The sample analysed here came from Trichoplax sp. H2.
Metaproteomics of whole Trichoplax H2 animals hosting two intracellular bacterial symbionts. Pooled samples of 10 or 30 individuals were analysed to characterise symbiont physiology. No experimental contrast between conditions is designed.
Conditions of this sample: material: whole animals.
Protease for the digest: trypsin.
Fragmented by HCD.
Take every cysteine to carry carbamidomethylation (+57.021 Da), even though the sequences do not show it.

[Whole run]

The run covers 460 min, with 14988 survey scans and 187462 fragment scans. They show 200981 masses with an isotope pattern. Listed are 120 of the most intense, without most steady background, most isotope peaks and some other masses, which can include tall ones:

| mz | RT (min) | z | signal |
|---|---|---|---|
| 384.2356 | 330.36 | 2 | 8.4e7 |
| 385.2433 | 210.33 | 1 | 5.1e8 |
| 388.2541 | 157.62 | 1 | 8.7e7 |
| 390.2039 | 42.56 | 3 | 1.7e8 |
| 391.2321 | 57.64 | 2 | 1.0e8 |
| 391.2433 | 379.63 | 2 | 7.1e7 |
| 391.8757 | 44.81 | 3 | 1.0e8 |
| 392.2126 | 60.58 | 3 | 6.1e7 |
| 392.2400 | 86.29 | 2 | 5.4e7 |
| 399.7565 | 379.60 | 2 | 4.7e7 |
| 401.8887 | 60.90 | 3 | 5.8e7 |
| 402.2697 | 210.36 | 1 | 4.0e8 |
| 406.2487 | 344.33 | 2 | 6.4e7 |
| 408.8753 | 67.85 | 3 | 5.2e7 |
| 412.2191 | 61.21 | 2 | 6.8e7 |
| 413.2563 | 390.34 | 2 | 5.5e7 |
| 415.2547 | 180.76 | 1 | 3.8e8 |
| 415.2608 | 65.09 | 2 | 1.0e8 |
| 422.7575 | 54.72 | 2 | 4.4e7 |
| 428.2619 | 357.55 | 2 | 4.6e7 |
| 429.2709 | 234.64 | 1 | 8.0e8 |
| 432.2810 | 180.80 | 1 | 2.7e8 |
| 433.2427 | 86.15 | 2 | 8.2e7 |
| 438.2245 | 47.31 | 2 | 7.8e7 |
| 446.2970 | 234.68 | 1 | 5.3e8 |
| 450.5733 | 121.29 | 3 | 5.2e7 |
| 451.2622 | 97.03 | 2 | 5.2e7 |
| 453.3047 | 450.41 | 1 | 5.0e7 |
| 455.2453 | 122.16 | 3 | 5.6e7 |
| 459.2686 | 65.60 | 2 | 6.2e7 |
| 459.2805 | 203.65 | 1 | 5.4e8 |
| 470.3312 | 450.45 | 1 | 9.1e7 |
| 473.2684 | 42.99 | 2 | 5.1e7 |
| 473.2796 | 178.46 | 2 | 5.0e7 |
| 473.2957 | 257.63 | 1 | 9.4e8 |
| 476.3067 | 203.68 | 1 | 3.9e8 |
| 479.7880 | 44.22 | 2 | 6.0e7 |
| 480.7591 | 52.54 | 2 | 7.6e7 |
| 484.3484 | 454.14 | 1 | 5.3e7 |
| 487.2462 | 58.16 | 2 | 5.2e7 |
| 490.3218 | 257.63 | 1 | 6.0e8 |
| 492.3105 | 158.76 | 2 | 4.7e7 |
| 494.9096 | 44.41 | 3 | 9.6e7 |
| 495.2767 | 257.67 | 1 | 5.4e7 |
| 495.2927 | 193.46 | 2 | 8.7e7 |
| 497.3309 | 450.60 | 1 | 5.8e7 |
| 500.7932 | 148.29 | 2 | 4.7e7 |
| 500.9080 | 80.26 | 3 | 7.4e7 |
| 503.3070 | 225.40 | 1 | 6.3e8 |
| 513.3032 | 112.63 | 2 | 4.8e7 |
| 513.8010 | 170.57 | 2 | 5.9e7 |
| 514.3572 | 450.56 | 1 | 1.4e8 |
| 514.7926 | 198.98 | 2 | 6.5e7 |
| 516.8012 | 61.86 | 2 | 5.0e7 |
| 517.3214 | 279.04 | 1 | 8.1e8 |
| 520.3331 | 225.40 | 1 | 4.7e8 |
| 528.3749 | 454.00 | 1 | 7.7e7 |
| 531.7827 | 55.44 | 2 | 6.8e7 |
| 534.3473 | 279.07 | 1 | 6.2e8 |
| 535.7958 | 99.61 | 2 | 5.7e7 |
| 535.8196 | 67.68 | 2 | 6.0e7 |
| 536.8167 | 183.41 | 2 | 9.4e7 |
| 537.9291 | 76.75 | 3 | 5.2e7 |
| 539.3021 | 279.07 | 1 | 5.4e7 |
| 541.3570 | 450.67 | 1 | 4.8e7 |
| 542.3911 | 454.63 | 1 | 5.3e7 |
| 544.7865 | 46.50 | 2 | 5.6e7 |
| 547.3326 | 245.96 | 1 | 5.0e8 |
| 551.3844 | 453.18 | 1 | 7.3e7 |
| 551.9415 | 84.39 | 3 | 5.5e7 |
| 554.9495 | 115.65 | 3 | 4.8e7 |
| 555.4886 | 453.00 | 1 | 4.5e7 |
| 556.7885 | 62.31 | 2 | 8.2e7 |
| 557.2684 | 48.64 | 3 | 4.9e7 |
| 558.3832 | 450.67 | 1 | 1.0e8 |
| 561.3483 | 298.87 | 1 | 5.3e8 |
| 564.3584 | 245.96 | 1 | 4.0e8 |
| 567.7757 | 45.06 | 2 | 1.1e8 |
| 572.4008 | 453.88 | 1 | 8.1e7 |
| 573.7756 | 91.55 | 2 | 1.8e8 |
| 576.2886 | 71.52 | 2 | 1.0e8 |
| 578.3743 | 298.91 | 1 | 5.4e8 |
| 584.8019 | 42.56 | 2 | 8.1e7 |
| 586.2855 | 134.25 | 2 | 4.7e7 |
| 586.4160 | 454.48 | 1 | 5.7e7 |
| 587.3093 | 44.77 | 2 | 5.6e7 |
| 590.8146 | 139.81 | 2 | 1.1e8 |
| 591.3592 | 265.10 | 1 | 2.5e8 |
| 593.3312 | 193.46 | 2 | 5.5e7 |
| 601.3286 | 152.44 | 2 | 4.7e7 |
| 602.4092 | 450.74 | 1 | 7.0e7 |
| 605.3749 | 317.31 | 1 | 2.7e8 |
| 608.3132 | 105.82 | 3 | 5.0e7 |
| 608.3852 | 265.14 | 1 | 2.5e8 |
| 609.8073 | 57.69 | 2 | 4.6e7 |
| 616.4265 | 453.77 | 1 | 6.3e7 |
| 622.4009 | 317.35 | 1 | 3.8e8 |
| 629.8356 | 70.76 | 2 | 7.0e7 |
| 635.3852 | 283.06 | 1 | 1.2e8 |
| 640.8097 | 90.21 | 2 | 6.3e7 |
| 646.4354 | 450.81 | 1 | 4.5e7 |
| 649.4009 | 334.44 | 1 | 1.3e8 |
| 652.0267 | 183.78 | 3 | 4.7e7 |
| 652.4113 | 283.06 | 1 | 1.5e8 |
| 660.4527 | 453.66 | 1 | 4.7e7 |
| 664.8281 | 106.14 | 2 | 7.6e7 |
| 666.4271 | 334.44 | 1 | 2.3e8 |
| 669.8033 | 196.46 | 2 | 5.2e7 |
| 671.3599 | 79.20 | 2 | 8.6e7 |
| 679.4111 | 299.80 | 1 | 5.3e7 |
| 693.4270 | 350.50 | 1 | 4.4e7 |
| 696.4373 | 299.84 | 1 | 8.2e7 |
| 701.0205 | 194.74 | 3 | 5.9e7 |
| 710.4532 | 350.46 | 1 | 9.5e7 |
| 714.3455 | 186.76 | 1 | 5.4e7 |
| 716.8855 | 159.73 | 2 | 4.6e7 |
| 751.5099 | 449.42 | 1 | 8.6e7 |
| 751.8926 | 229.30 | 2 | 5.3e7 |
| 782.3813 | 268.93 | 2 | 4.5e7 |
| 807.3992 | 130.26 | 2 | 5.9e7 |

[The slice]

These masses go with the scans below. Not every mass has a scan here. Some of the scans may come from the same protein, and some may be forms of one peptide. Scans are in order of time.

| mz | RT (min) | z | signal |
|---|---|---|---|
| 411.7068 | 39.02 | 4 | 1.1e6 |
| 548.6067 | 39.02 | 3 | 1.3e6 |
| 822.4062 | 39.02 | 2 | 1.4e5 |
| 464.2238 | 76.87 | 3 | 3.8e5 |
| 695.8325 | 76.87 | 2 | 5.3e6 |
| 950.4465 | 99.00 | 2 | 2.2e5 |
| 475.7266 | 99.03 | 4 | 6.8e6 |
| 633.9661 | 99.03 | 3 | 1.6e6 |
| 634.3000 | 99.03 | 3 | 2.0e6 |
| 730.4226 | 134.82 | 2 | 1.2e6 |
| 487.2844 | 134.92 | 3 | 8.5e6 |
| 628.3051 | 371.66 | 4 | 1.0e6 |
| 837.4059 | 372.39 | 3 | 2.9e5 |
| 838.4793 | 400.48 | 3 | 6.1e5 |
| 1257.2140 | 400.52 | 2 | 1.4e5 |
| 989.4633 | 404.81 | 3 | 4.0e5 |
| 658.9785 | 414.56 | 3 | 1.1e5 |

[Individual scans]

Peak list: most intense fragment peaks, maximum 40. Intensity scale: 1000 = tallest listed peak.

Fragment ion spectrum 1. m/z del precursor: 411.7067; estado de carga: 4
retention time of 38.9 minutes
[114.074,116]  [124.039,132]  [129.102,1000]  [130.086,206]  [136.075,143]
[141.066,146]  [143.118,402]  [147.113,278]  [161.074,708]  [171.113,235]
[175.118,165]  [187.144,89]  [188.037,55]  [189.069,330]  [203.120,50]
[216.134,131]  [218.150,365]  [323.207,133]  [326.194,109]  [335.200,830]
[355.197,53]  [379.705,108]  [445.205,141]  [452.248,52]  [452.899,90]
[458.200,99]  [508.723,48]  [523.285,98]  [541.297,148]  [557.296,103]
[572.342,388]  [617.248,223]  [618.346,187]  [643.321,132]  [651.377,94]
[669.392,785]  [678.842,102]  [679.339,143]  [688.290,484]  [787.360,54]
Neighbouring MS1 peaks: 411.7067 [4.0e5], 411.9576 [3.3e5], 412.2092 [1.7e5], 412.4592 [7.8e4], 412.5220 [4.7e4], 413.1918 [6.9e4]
Annotation: 147.113 [y_1] | 218.150 [y_2] | 572.342 [y_5] | 669.392 [y_6] | 335.200 [y_6^2] | 557.296 [y_10^2] | 643.321 [y_12^2] | 678.842 [y_13^2] | 452.899 [y_13^3] | 189.069 [b_2] | 129.102 [y_1-H2O] | 130.086 [y_1-NH3] | 651.377 [y_6-H2O] | 326.194 [y_6-H2O^2] | 161.074 [a_2] | 143.118 [int VA-CO] | 171.113 [int VA] | 216.134 [int SK] | 323.207 [int PPK] | 355.197 [int PKE] | 445.205 [int DSKN] | 452.248 [int PPKE] | 523.285 [int PPKEA] | 679.339 [y_13^2 iso1]
Call: GMVAGDSKNDPPKEAK [0.99]
Protein: Elongation factor 1-alpha (TRIADDRAFT_31868, B3S9Z5, Trichoplax adhaerens)

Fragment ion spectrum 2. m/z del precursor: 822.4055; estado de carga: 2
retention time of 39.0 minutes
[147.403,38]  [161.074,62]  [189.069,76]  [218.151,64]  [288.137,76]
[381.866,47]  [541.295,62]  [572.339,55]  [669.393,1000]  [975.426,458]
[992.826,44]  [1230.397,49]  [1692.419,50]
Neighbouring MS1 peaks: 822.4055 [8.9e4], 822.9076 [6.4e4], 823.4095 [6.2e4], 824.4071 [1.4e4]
The same neutral mass as scan 1, at another charge and at about the same time. The peaks in common include scan 1's b_2, y_2, y_5 and y_6.
Annotation: 218.151 [y_2] | 572.339 [y_5] | 669.393 [y_6] | 189.069 [b_2] | 288.137 [b_3] | 975.426 [b_10] | 161.074 [a_2]
Call: GMVAGDSKNDPPKEAK [0.90]
Protein: Elongation factor 1-alpha (TRIADDRAFT_31868, B3S9Z5, Trichoplax adhaerens)

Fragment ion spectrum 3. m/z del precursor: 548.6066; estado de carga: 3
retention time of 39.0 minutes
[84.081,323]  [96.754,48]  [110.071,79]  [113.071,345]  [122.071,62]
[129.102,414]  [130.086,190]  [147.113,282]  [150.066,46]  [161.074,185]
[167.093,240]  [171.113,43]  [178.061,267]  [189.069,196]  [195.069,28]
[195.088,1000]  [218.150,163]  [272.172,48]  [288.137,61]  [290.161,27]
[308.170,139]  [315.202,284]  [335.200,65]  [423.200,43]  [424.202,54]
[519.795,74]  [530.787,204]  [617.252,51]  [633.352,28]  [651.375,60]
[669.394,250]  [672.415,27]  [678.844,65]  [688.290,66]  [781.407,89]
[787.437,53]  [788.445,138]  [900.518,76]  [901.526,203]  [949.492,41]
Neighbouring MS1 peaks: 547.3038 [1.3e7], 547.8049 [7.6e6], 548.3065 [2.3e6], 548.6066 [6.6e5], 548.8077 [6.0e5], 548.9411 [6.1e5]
Same neutral mass as scan 1, at another charge and at about the same time. The peaks in common include that scan's b_2, y_1, y_2, y_6, y_6^2 and y_13^2.
Annotation: 147.113 [y_1] | 218.150 [y_2] | 669.394 [y_6] | 335.200 [y_6^2] | 678.844 [y_13^2] | 189.069 [b_2] | 288.137 [b_3] | 129.102 [y_1-H2O] | 130.086 [y_1-NH3] | 161.074 [a_2] | 84.081 [K-NH3 immonium]
Call: GMVAGDSKNDPPKEAK [0.90]
Protein: Elongation factor 1-alpha (TRIADDRAFT_31868, B3S9Z5, Trichoplax adhaerens)

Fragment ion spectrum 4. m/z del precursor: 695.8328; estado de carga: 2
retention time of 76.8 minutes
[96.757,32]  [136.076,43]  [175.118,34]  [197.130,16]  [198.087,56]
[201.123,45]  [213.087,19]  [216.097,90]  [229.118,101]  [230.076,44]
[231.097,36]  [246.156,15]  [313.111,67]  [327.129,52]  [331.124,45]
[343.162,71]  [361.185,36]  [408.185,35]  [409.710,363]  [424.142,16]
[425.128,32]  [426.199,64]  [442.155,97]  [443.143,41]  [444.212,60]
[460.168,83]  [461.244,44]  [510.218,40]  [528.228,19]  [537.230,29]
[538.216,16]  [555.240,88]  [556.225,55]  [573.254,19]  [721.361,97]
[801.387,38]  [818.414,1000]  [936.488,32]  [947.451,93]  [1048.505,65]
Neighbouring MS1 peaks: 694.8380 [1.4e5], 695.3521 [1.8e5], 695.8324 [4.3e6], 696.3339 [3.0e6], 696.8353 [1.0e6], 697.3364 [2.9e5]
Annotation: 175.118 [y_1] | 246.156 [y_2] | 461.244 [y_4] | 721.361 [y_6] | 361.185 [y_6^2] | 818.414 [y_7] | 409.710 [y_7^2] | 947.451 [y_8] | 1048.505 [y_9] | 229.118 [b_2] | 343.162 [b_3] | 444.212 [b_4] | 573.254 [b_5] | 801.387 [y_7-NH3] | 426.199 [b_4-H2O] | 555.240 [b_5-H2O] | 556.225 [b_5-NH3] | 201.123 [a_2] | 198.087 [int NT-H2O] | 213.087 [int TE-H2O] | 216.097 [int NT] | 230.076 [int DN] | 231.097 [int TE] | 331.124 [int DNT] | 460.168 [int DNTE] | 136.076 [Y immonium]
Call: IDNTEPPYSQAR [0.99]
Protein: Elongation factor 1-alpha (TRIADDRAFT_31868, B3S9Z5, Trichoplax adhaerens)

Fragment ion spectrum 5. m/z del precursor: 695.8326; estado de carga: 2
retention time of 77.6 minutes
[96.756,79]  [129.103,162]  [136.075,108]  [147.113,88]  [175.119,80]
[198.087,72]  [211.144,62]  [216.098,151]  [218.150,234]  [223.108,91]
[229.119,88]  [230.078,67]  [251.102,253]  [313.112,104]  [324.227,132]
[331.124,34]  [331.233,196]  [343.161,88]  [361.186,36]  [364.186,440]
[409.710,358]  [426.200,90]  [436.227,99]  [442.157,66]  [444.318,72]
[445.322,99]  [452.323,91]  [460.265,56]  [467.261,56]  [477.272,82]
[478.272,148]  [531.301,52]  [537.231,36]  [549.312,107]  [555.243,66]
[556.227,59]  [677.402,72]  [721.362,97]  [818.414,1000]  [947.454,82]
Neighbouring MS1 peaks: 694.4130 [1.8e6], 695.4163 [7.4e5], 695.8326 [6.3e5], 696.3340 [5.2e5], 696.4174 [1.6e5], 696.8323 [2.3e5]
Same precursor as scan 4. Recurring here: scan 4's b_2, b_3, y_1, y_6, y_6^2, y_7, y_7^2 and y_8.
Annotation: 175.119 [y_1] | 721.362 [y_6] | 361.186 [y_6^2] | 818.414 [y_7] | 409.710 [y_7^2] | 947.454 [y_8] | 229.119 [b_2] | 343.161 [b_3] | 426.200 [b_4-H2O] | 555.243 [b_5-H2O] | 556.227 [b_5-NH3] | 198.087 [int NT-H2O] | 216.098 [int NT] | 223.108 [int YS-CO] | 230.078 [int DN] | 251.102 [int YS] | 313.112 [int DNT-H2O] | 331.124 [int DNT] | 136.075 [Y immonium]
Call: IDNTEPPYSQAR [0.99]
Protein: Elongation factor 1-alpha (TRIADDRAFT_31868, B3S9Z5, Trichoplax adhaerens)

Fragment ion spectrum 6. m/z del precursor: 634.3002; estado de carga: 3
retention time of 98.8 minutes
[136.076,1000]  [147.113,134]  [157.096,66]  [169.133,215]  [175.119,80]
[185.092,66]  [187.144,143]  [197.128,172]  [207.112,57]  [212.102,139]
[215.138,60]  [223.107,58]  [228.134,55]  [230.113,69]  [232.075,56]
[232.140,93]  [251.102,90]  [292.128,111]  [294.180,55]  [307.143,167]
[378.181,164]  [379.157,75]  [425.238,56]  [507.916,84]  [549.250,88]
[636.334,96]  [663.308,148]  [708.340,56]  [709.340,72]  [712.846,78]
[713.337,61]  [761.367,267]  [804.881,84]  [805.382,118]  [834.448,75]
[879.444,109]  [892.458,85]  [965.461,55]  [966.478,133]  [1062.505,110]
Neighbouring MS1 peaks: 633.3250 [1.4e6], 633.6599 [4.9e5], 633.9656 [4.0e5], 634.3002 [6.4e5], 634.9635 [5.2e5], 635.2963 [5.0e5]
Annotation: 147.113 [y_1] | 307.143 [y_2] | 378.181 [y_3] | 549.250 [y_9^2] | 663.308 [y_11^2] | 712.846 [y_12^2] | 761.367 [y_13^2] | 804.881 [y_14^2] | 292.128 [b_3] | 379.157 [b_4] | 157.096 [int SP-CO] | 169.133 [int PV-CO] | 185.092 [int SP] | 197.128 [int PV] | 223.107 [int YS-CO] | 232.075 [int AC] | 251.102 [int YS] | 425.238 [int PVLD] | 136.076 [Y immonium] | 805.382 [y_14^2 iso1]
Call: AGYSPVLDCHTAHIACK selected as M+1 [0.99]
Protein: Elongation factor 1-alpha (TRIADDRAFT_31868, B3S9Z5, Trichoplax adhaerens)

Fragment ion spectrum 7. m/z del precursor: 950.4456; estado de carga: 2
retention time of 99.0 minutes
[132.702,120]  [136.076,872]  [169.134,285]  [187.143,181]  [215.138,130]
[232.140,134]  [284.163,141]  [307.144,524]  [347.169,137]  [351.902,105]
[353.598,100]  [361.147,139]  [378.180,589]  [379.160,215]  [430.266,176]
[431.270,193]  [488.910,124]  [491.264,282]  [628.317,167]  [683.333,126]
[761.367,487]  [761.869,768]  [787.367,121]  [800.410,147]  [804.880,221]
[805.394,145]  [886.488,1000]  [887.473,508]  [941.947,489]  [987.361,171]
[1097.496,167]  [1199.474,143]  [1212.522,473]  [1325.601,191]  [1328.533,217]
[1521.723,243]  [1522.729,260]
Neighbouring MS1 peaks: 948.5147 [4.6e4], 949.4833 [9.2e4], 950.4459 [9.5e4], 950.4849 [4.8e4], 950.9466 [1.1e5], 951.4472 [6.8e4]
Annotation: 307.144 [y_2] | 378.180 [y_3] | 491.264 [y_4] | 628.317 [y_5] | 800.410 [y_7] | 1097.496 [y_9] | 1212.522 [y_10] | 1325.601 [y_11] | 1521.723 [y_13] | 761.367 [y_13^2] | 804.880 [y_14^2] | 379.160 [b_4] | 1522.729 [b_14] | 761.869 [b_14^2] | 361.147 [b_4-H2O] | 136.076 [Y immonium]
Call: AGYSPVLDCHTAHIACK [0.99]
Protein: Elongation factor 1-alpha (TRIADDRAFT_31868, B3S9Z5, Trichoplax adhaerens)

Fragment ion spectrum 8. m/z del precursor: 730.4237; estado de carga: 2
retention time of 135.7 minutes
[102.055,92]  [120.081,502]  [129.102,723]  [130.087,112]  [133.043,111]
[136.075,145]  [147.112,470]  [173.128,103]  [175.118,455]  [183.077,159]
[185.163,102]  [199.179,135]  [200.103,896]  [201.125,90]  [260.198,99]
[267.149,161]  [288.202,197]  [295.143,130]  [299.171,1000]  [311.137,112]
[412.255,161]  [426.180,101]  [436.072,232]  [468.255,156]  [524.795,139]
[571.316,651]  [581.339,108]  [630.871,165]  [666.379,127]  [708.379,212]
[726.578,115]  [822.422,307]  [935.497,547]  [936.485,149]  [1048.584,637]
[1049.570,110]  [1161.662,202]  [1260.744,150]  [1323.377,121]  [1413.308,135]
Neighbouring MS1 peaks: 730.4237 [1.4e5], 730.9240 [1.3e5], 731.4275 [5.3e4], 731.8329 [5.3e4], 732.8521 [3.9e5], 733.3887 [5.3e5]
Annotation: 175.118 [y_1] | 288.202 [y_2] | 571.316 [y_5] | 708.379 [y_6] | 822.422 [y_7] | 935.497 [y_8] | 468.255 [y_8^2] | 1048.584 [y_9] | 524.795 [y_9^2] | 1161.662 [y_10] | 581.339 [y_10^2] | 1260.744 [y_11] | 630.871 [y_11^2] | 200.103 [b_2] | 299.171 [b_3] | 412.255 [b_4] | 183.077 [b_2-NH3] | 102.055 [E immonium]
Call: AQVIILNHPGEIR [0.99]
Protein: Elongation factor 1-alpha (TRIADDRAFT_31868, B3S9Z5, Trichoplax adhaerens)

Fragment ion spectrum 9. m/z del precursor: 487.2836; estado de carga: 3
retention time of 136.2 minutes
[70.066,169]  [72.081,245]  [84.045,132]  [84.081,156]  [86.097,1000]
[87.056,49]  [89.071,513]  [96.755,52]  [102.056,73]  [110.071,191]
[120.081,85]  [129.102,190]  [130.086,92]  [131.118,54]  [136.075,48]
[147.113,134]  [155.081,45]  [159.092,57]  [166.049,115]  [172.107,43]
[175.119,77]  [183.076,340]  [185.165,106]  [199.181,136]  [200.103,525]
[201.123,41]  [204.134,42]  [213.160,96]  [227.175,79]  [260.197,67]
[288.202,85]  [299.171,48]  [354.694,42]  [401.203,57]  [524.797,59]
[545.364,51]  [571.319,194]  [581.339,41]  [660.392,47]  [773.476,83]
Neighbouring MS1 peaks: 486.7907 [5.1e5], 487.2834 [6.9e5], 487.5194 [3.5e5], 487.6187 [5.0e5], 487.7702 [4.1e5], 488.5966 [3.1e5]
Same neutral mass as scan 8, at another charge and at about the same time. Recurring here: that scan's b_2, b_3, y_1, y_2, y_5, y_9^2 and y_10^2.
Annotation: 175.119 [y_1] | 288.202 [y_2] | 571.319 [y_5] | 354.694 [y_6^2] | 524.797 [y_9^2] | 581.339 [y_10^2] | 200.103 [b_2] | 299.171 [b_3] | 183.076 [b_2-NH3] | 172.107 [a_2] | 155.081 [int PG] | 185.165 [int VI-CO] | 199.181 [int II-CO] | 213.160 [int VI] | 227.175 [int II] | 70.066 [P immonium] | 72.081 [V immonium] | 84.045 [E-H2O immonium] | 86.097 [L/I immonium] | 87.056 [N immonium] | 102.056 [E immonium] | 110.071 [H immonium]
Call: AQVIILNHPGEIR [0.99]
Protein: Elongation factor 1-alpha (TRIADDRAFT_31868, B3S9Z5, Trichoplax adhaerens)

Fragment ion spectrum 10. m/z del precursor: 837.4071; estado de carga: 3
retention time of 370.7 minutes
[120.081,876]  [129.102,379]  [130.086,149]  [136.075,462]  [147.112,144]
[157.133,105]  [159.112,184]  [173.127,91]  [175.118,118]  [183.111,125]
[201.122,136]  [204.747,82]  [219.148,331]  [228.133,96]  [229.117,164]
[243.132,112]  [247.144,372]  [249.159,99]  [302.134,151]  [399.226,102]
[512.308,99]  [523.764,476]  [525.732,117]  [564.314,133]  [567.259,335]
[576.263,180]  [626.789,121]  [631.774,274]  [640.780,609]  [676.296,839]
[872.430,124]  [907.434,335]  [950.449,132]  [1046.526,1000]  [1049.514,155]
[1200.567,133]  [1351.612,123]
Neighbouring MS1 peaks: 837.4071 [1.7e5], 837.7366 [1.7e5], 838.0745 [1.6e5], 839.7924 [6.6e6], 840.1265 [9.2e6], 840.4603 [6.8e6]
Annotation: 147.112 [y_1] | 564.314 [y_5] | 1046.526 [y_10] | 523.764 [y_10^2] | 525.732 [b_9^2] | 576.263 [b_10^2] | 640.780 [b_11^2] | 1351.612 [b_12] | 676.296 [b_12^2] | 129.102 [y_1-H2O] | 130.086 [y_1-NH3] | 567.259 [b_10-H2O^2] | 631.774 [b_11-H2O^2] | 159.112 [a_2] | 173.127 [int SL-CO] | 183.111 [int SL-H2O] | 201.122 [int SL] | 229.117 [int VE] | 302.134 [int TEA] | 120.081 [F immonium]
Call: SVEMHHESLTEALPGDNVGFNVK [0.90]
Protein: Elongation factor 1-alpha (TRIADDRAFT_31868, B3S9Z5, Trichoplax adhaerens)

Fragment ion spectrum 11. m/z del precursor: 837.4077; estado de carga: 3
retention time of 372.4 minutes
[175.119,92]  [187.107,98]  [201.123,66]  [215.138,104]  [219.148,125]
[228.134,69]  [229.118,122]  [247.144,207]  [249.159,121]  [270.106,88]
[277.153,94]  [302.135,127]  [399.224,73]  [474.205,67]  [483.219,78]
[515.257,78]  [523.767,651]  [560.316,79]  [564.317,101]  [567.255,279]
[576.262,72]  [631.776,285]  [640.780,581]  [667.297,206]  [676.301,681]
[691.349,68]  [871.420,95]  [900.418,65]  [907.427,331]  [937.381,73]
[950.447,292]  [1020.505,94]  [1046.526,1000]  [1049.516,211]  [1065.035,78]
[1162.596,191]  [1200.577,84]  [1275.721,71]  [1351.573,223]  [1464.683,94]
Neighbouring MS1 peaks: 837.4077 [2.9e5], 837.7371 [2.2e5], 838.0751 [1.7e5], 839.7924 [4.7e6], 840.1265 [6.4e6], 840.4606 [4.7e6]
The same precursor as scan 10, but 2 min later. Recurring here: that scan's b_10^2, b_11^2, b_12^2, y_5, y_10 and y_10^2.
Annotation: 564.317 [y_5] | 1046.526 [y_10] | 523.767 [y_10^2] | 187.107 [b_2] | 937.381 [b_8] | 576.262 [b_10^2] | 640.780 [b_11^2] | 676.301 [b_12^2] | 1464.683 [b_13] | 515.257 [y_10-NH3^2] | 567.255 [b_10-H2O^2] | 631.776 [b_11-H2O^2] | 667.297 [b_12-H2O^2] | 201.123 [int SL] | 215.138 [int LT] | 229.118 [int VE] | 270.106 [int PGD] | 302.135 [int TEA] | 483.219 [int PGDNV]
Call: SVEMHHESLTEALPGDNVGFNVK [0.90]
Protein: Elongation factor 1-alpha (TRIADDRAFT_31868, B3S9Z5, Trichoplax adhaerens)

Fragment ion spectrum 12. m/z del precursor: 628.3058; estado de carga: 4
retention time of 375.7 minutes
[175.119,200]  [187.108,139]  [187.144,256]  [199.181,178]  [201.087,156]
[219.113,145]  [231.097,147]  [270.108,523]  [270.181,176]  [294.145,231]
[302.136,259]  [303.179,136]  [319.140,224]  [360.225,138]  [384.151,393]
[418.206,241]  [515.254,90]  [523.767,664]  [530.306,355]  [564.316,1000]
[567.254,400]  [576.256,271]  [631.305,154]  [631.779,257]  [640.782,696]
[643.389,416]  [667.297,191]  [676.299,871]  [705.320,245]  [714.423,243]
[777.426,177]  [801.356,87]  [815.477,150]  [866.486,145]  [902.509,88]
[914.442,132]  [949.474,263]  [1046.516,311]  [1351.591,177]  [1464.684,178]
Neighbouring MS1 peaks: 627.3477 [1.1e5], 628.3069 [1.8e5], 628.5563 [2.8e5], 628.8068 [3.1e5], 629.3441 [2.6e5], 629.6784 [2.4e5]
Same neutral mass as scan 10, in a different charge state, but 5 min later. The peaks in common include scan 10's b_10^2, b_11^2, b_12, b_12^2, y_5, y_10 and y_10^2.
Annotation: 360.225 [y_3] | 564.316 [y_5] | 777.426 [y_7] | 949.474 [y_9] | 1046.516 [y_10] | 523.767 [y_10^2] | 187.108 [b_2] | 576.256 [b_10^2] | 640.782 [b_11^2] | 1351.591 [b_12] | 676.299 [b_12^2] | 1464.684 [b_13] | 515.254 [y_10-NH3^2] | 567.254 [b_10-H2O^2] | 631.779 [b_11-H2O^2] | 667.297 [b_12-H2O^2] | 201.087 [int EA] | 231.097 [int TE] | 270.108 [int PGD] | 302.136 [int TEA] | 319.140 [int GFN] | 384.151 [int PGDN] | 418.206 [int NVGF]
Call: SVEMHHESLTEALPGDNVGFNVK [0.90]
Protein: Elongation factor 1-alpha (TRIADDRAFT_31868, B3S9Z5, Trichoplax adhaerens)

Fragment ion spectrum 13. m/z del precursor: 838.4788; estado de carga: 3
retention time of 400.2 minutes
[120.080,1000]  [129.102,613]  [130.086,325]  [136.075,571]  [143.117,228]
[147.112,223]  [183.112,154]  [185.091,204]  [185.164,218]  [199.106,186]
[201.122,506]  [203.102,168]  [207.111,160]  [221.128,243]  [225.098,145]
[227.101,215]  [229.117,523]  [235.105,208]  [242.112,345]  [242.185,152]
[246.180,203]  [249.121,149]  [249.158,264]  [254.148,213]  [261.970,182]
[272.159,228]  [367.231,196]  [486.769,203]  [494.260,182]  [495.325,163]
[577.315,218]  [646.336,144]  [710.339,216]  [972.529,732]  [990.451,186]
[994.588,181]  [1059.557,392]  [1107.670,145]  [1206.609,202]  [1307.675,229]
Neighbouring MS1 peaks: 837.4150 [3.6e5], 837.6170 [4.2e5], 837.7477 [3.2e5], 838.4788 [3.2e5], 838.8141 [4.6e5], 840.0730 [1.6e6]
Annotation: 147.112 [y_1] | 246.180 [y_2] | 577.315 [y_5] | 972.529 [y_9] | 486.769 [y_9^2] | 1059.557 [y_10] | 1307.675 [y_12] | 229.117 [b_2] | 994.588 [b_10] | 1107.670 [b_11] | 129.102 [y_1-H2O] | 130.086 [y_1-NH3] | 201.122 [a_2] | 185.091 [int SP] | 203.102 [int TT] | 207.111 [int FS-CO] | 221.128 [int TF-CO] | 235.105 [int FS] | 242.185 [int LK] | 249.121 [int TF] | 254.148 [int PGV] | 272.159 [int TGI] | 367.231 [int PGVI] | 120.080 [F immonium]
Call: VETGILKPGVIVTFSPANITTEVK [0.90]
Protein: Elongation factor 1-alpha (TRIADDRAFT_31868, B3S9Z5, Trichoplax adhaerens)

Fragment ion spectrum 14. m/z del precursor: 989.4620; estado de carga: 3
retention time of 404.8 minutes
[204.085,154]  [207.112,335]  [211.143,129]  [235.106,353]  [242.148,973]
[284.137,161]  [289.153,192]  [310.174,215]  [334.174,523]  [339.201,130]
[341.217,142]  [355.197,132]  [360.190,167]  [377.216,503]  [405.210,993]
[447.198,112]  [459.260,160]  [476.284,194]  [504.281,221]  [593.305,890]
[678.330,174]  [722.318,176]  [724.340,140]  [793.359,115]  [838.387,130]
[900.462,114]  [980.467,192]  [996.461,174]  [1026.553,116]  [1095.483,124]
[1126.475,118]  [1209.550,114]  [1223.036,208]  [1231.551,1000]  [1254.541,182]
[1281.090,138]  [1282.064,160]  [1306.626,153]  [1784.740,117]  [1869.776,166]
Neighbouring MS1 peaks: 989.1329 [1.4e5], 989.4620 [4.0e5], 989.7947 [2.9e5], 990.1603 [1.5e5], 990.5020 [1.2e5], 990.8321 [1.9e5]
Annotation: 310.174 [y_2] | 593.305 [y_4] | 724.340 [y_5] | 838.387 [y_6] | 996.461 [y_8] | 1254.541 [y_10] | 1784.740 [y_15] | 1126.475 [y_19^2] | 1231.551 [y_21^2] | 1281.090 [y_22^2] | 242.148 [b_3] | 405.210 [b_4] | 504.281 [b_5] | 1223.036 [y_21-NH3^2] | 377.216 [a_4] | 476.284 [a_5] | 207.112 [int AY-CO] | 211.143 [int PI] | 235.106 [int AY] | 284.137 [int PW] | 334.174 [int VAY] | 355.197 [int PISG] | 360.190 [int YVP] | 447.198 [int PWY] | 678.330 [int PISGWH]
Call: AVAYVPISGWHGDNMIEESANMPWYK selected as M+1 [0.90]
Protein: Elongation factor 1-alpha (TRIADDRAFT_31868, B3S9Z5, Trichoplax adhaerens)

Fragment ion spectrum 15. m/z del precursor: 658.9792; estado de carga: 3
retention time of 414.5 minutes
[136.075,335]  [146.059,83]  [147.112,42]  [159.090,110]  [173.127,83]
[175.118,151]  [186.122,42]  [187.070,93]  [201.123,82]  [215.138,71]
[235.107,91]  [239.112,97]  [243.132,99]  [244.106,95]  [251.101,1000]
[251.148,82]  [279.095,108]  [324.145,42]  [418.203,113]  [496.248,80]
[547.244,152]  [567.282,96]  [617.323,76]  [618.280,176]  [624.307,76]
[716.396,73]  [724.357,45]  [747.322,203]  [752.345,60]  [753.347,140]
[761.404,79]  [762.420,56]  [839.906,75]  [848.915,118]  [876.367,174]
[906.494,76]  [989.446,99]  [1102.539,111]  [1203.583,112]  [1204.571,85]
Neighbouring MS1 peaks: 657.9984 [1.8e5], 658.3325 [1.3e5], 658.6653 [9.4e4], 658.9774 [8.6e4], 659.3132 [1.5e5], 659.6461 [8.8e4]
Annotation: 175.118 [y_1] | 418.203 [y_3] | 547.244 [y_4] | 618.280 [y_5] | 747.322 [y_6] | 876.367 [y_7] | 989.446 [y_8] | 1102.539 [y_9] | 1203.583 [y_10] | 848.915 [y_14^2] | 279.095 [b_2] | 839.906 [y_14-H2O^2] | 251.101 [a_2] | 215.138 [int TL] | 239.112 [int HT] | 243.132 [int LE] | 244.106 [int GW] | 251.148 [int IH] | 136.075 [Y immonium] | 159.090 [W immonium]
Call: DYGWIHTLLEEAENER [0.99]
Protein: Alternative oxidase (TRIADDRAFT_20435, B3RQ52, Trichoplax adhaerens)

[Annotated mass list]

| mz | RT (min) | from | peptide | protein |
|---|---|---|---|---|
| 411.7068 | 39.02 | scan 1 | GMVAGDSKNDPPKEAK | Elongation factor 1-alpha (B3S9Z5) |
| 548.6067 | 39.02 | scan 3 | GMVAGDSKNDPPKEAK | Elongation factor 1-alpha (B3S9Z5) |
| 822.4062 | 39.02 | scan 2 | GMVAGDSKNDPPKEAK | Elongation factor 1-alpha (B3S9Z5) |
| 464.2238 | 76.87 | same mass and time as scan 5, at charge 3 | IDNTEPPYSQAR | Elongation factor 1-alpha (B3S9Z5) |
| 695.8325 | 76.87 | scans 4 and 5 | IDNTEPPYSQAR | Elongation factor 1-alpha (B3S9Z5) |
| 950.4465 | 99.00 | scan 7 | AGYSPVLDCHTAHIACK | Elongation factor 1-alpha (B3S9Z5) |
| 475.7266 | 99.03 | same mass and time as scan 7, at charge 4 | AGYSPVLDCHTAHIACK | Elongation factor 1-alpha (B3S9Z5) |
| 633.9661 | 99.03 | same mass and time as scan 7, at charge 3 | AGYSPVLDCHTAHIACK | Elongation factor 1-alpha (B3S9Z5) |
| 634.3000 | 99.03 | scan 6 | AGYSPVLDCHTAHIACK selected as M+1 | Elongation factor 1-alpha (B3S9Z5) |
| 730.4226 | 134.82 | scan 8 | AQVIILNHPGEIR | Elongation factor 1-alpha (B3S9Z5) |
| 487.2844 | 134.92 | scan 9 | AQVIILNHPGEIR | Elongation factor 1-alpha (B3S9Z5) |
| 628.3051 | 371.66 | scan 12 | SVEMHHESLTEALPGDNVGFNVK | Elongation factor 1-alpha (B3S9Z5) |
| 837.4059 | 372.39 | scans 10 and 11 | SVEMHHESLTEALPGDNVGFNVK | Elongation factor 1-alpha (B3S9Z5) |
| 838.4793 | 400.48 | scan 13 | VETGILKPGVIVTFSPANITTEVK | Elongation factor 1-alpha (B3S9Z5) |
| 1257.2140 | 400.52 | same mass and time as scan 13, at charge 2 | VETGILKPGVIVTFSPANITTEVK | Elongation factor 1-alpha (B3S9Z5) |
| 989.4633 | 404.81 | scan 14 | AVAYVPISGWHGDNMIEESANMPWYK selected as M+1 | Elongation factor 1-alpha (B3S9Z5) |
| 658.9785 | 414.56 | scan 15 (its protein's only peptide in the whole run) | DYGWIHTLLEEAENER | Alternative oxidase (B3RQ52) (rests on one peptide) |

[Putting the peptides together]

- Scans 1, 2, 3, 4, 5, 6, 7, 8, 9, 10, 11, 12, 13 and 14: 7 peptides of Elongation factor 1-alpha (TRIADDRAFT_31868, B3S9Z5, Trichoplax adhaerens). These scans cover residues 155-166, 187-212, 267-313, 323-338 and 342-371 of its 462 residues.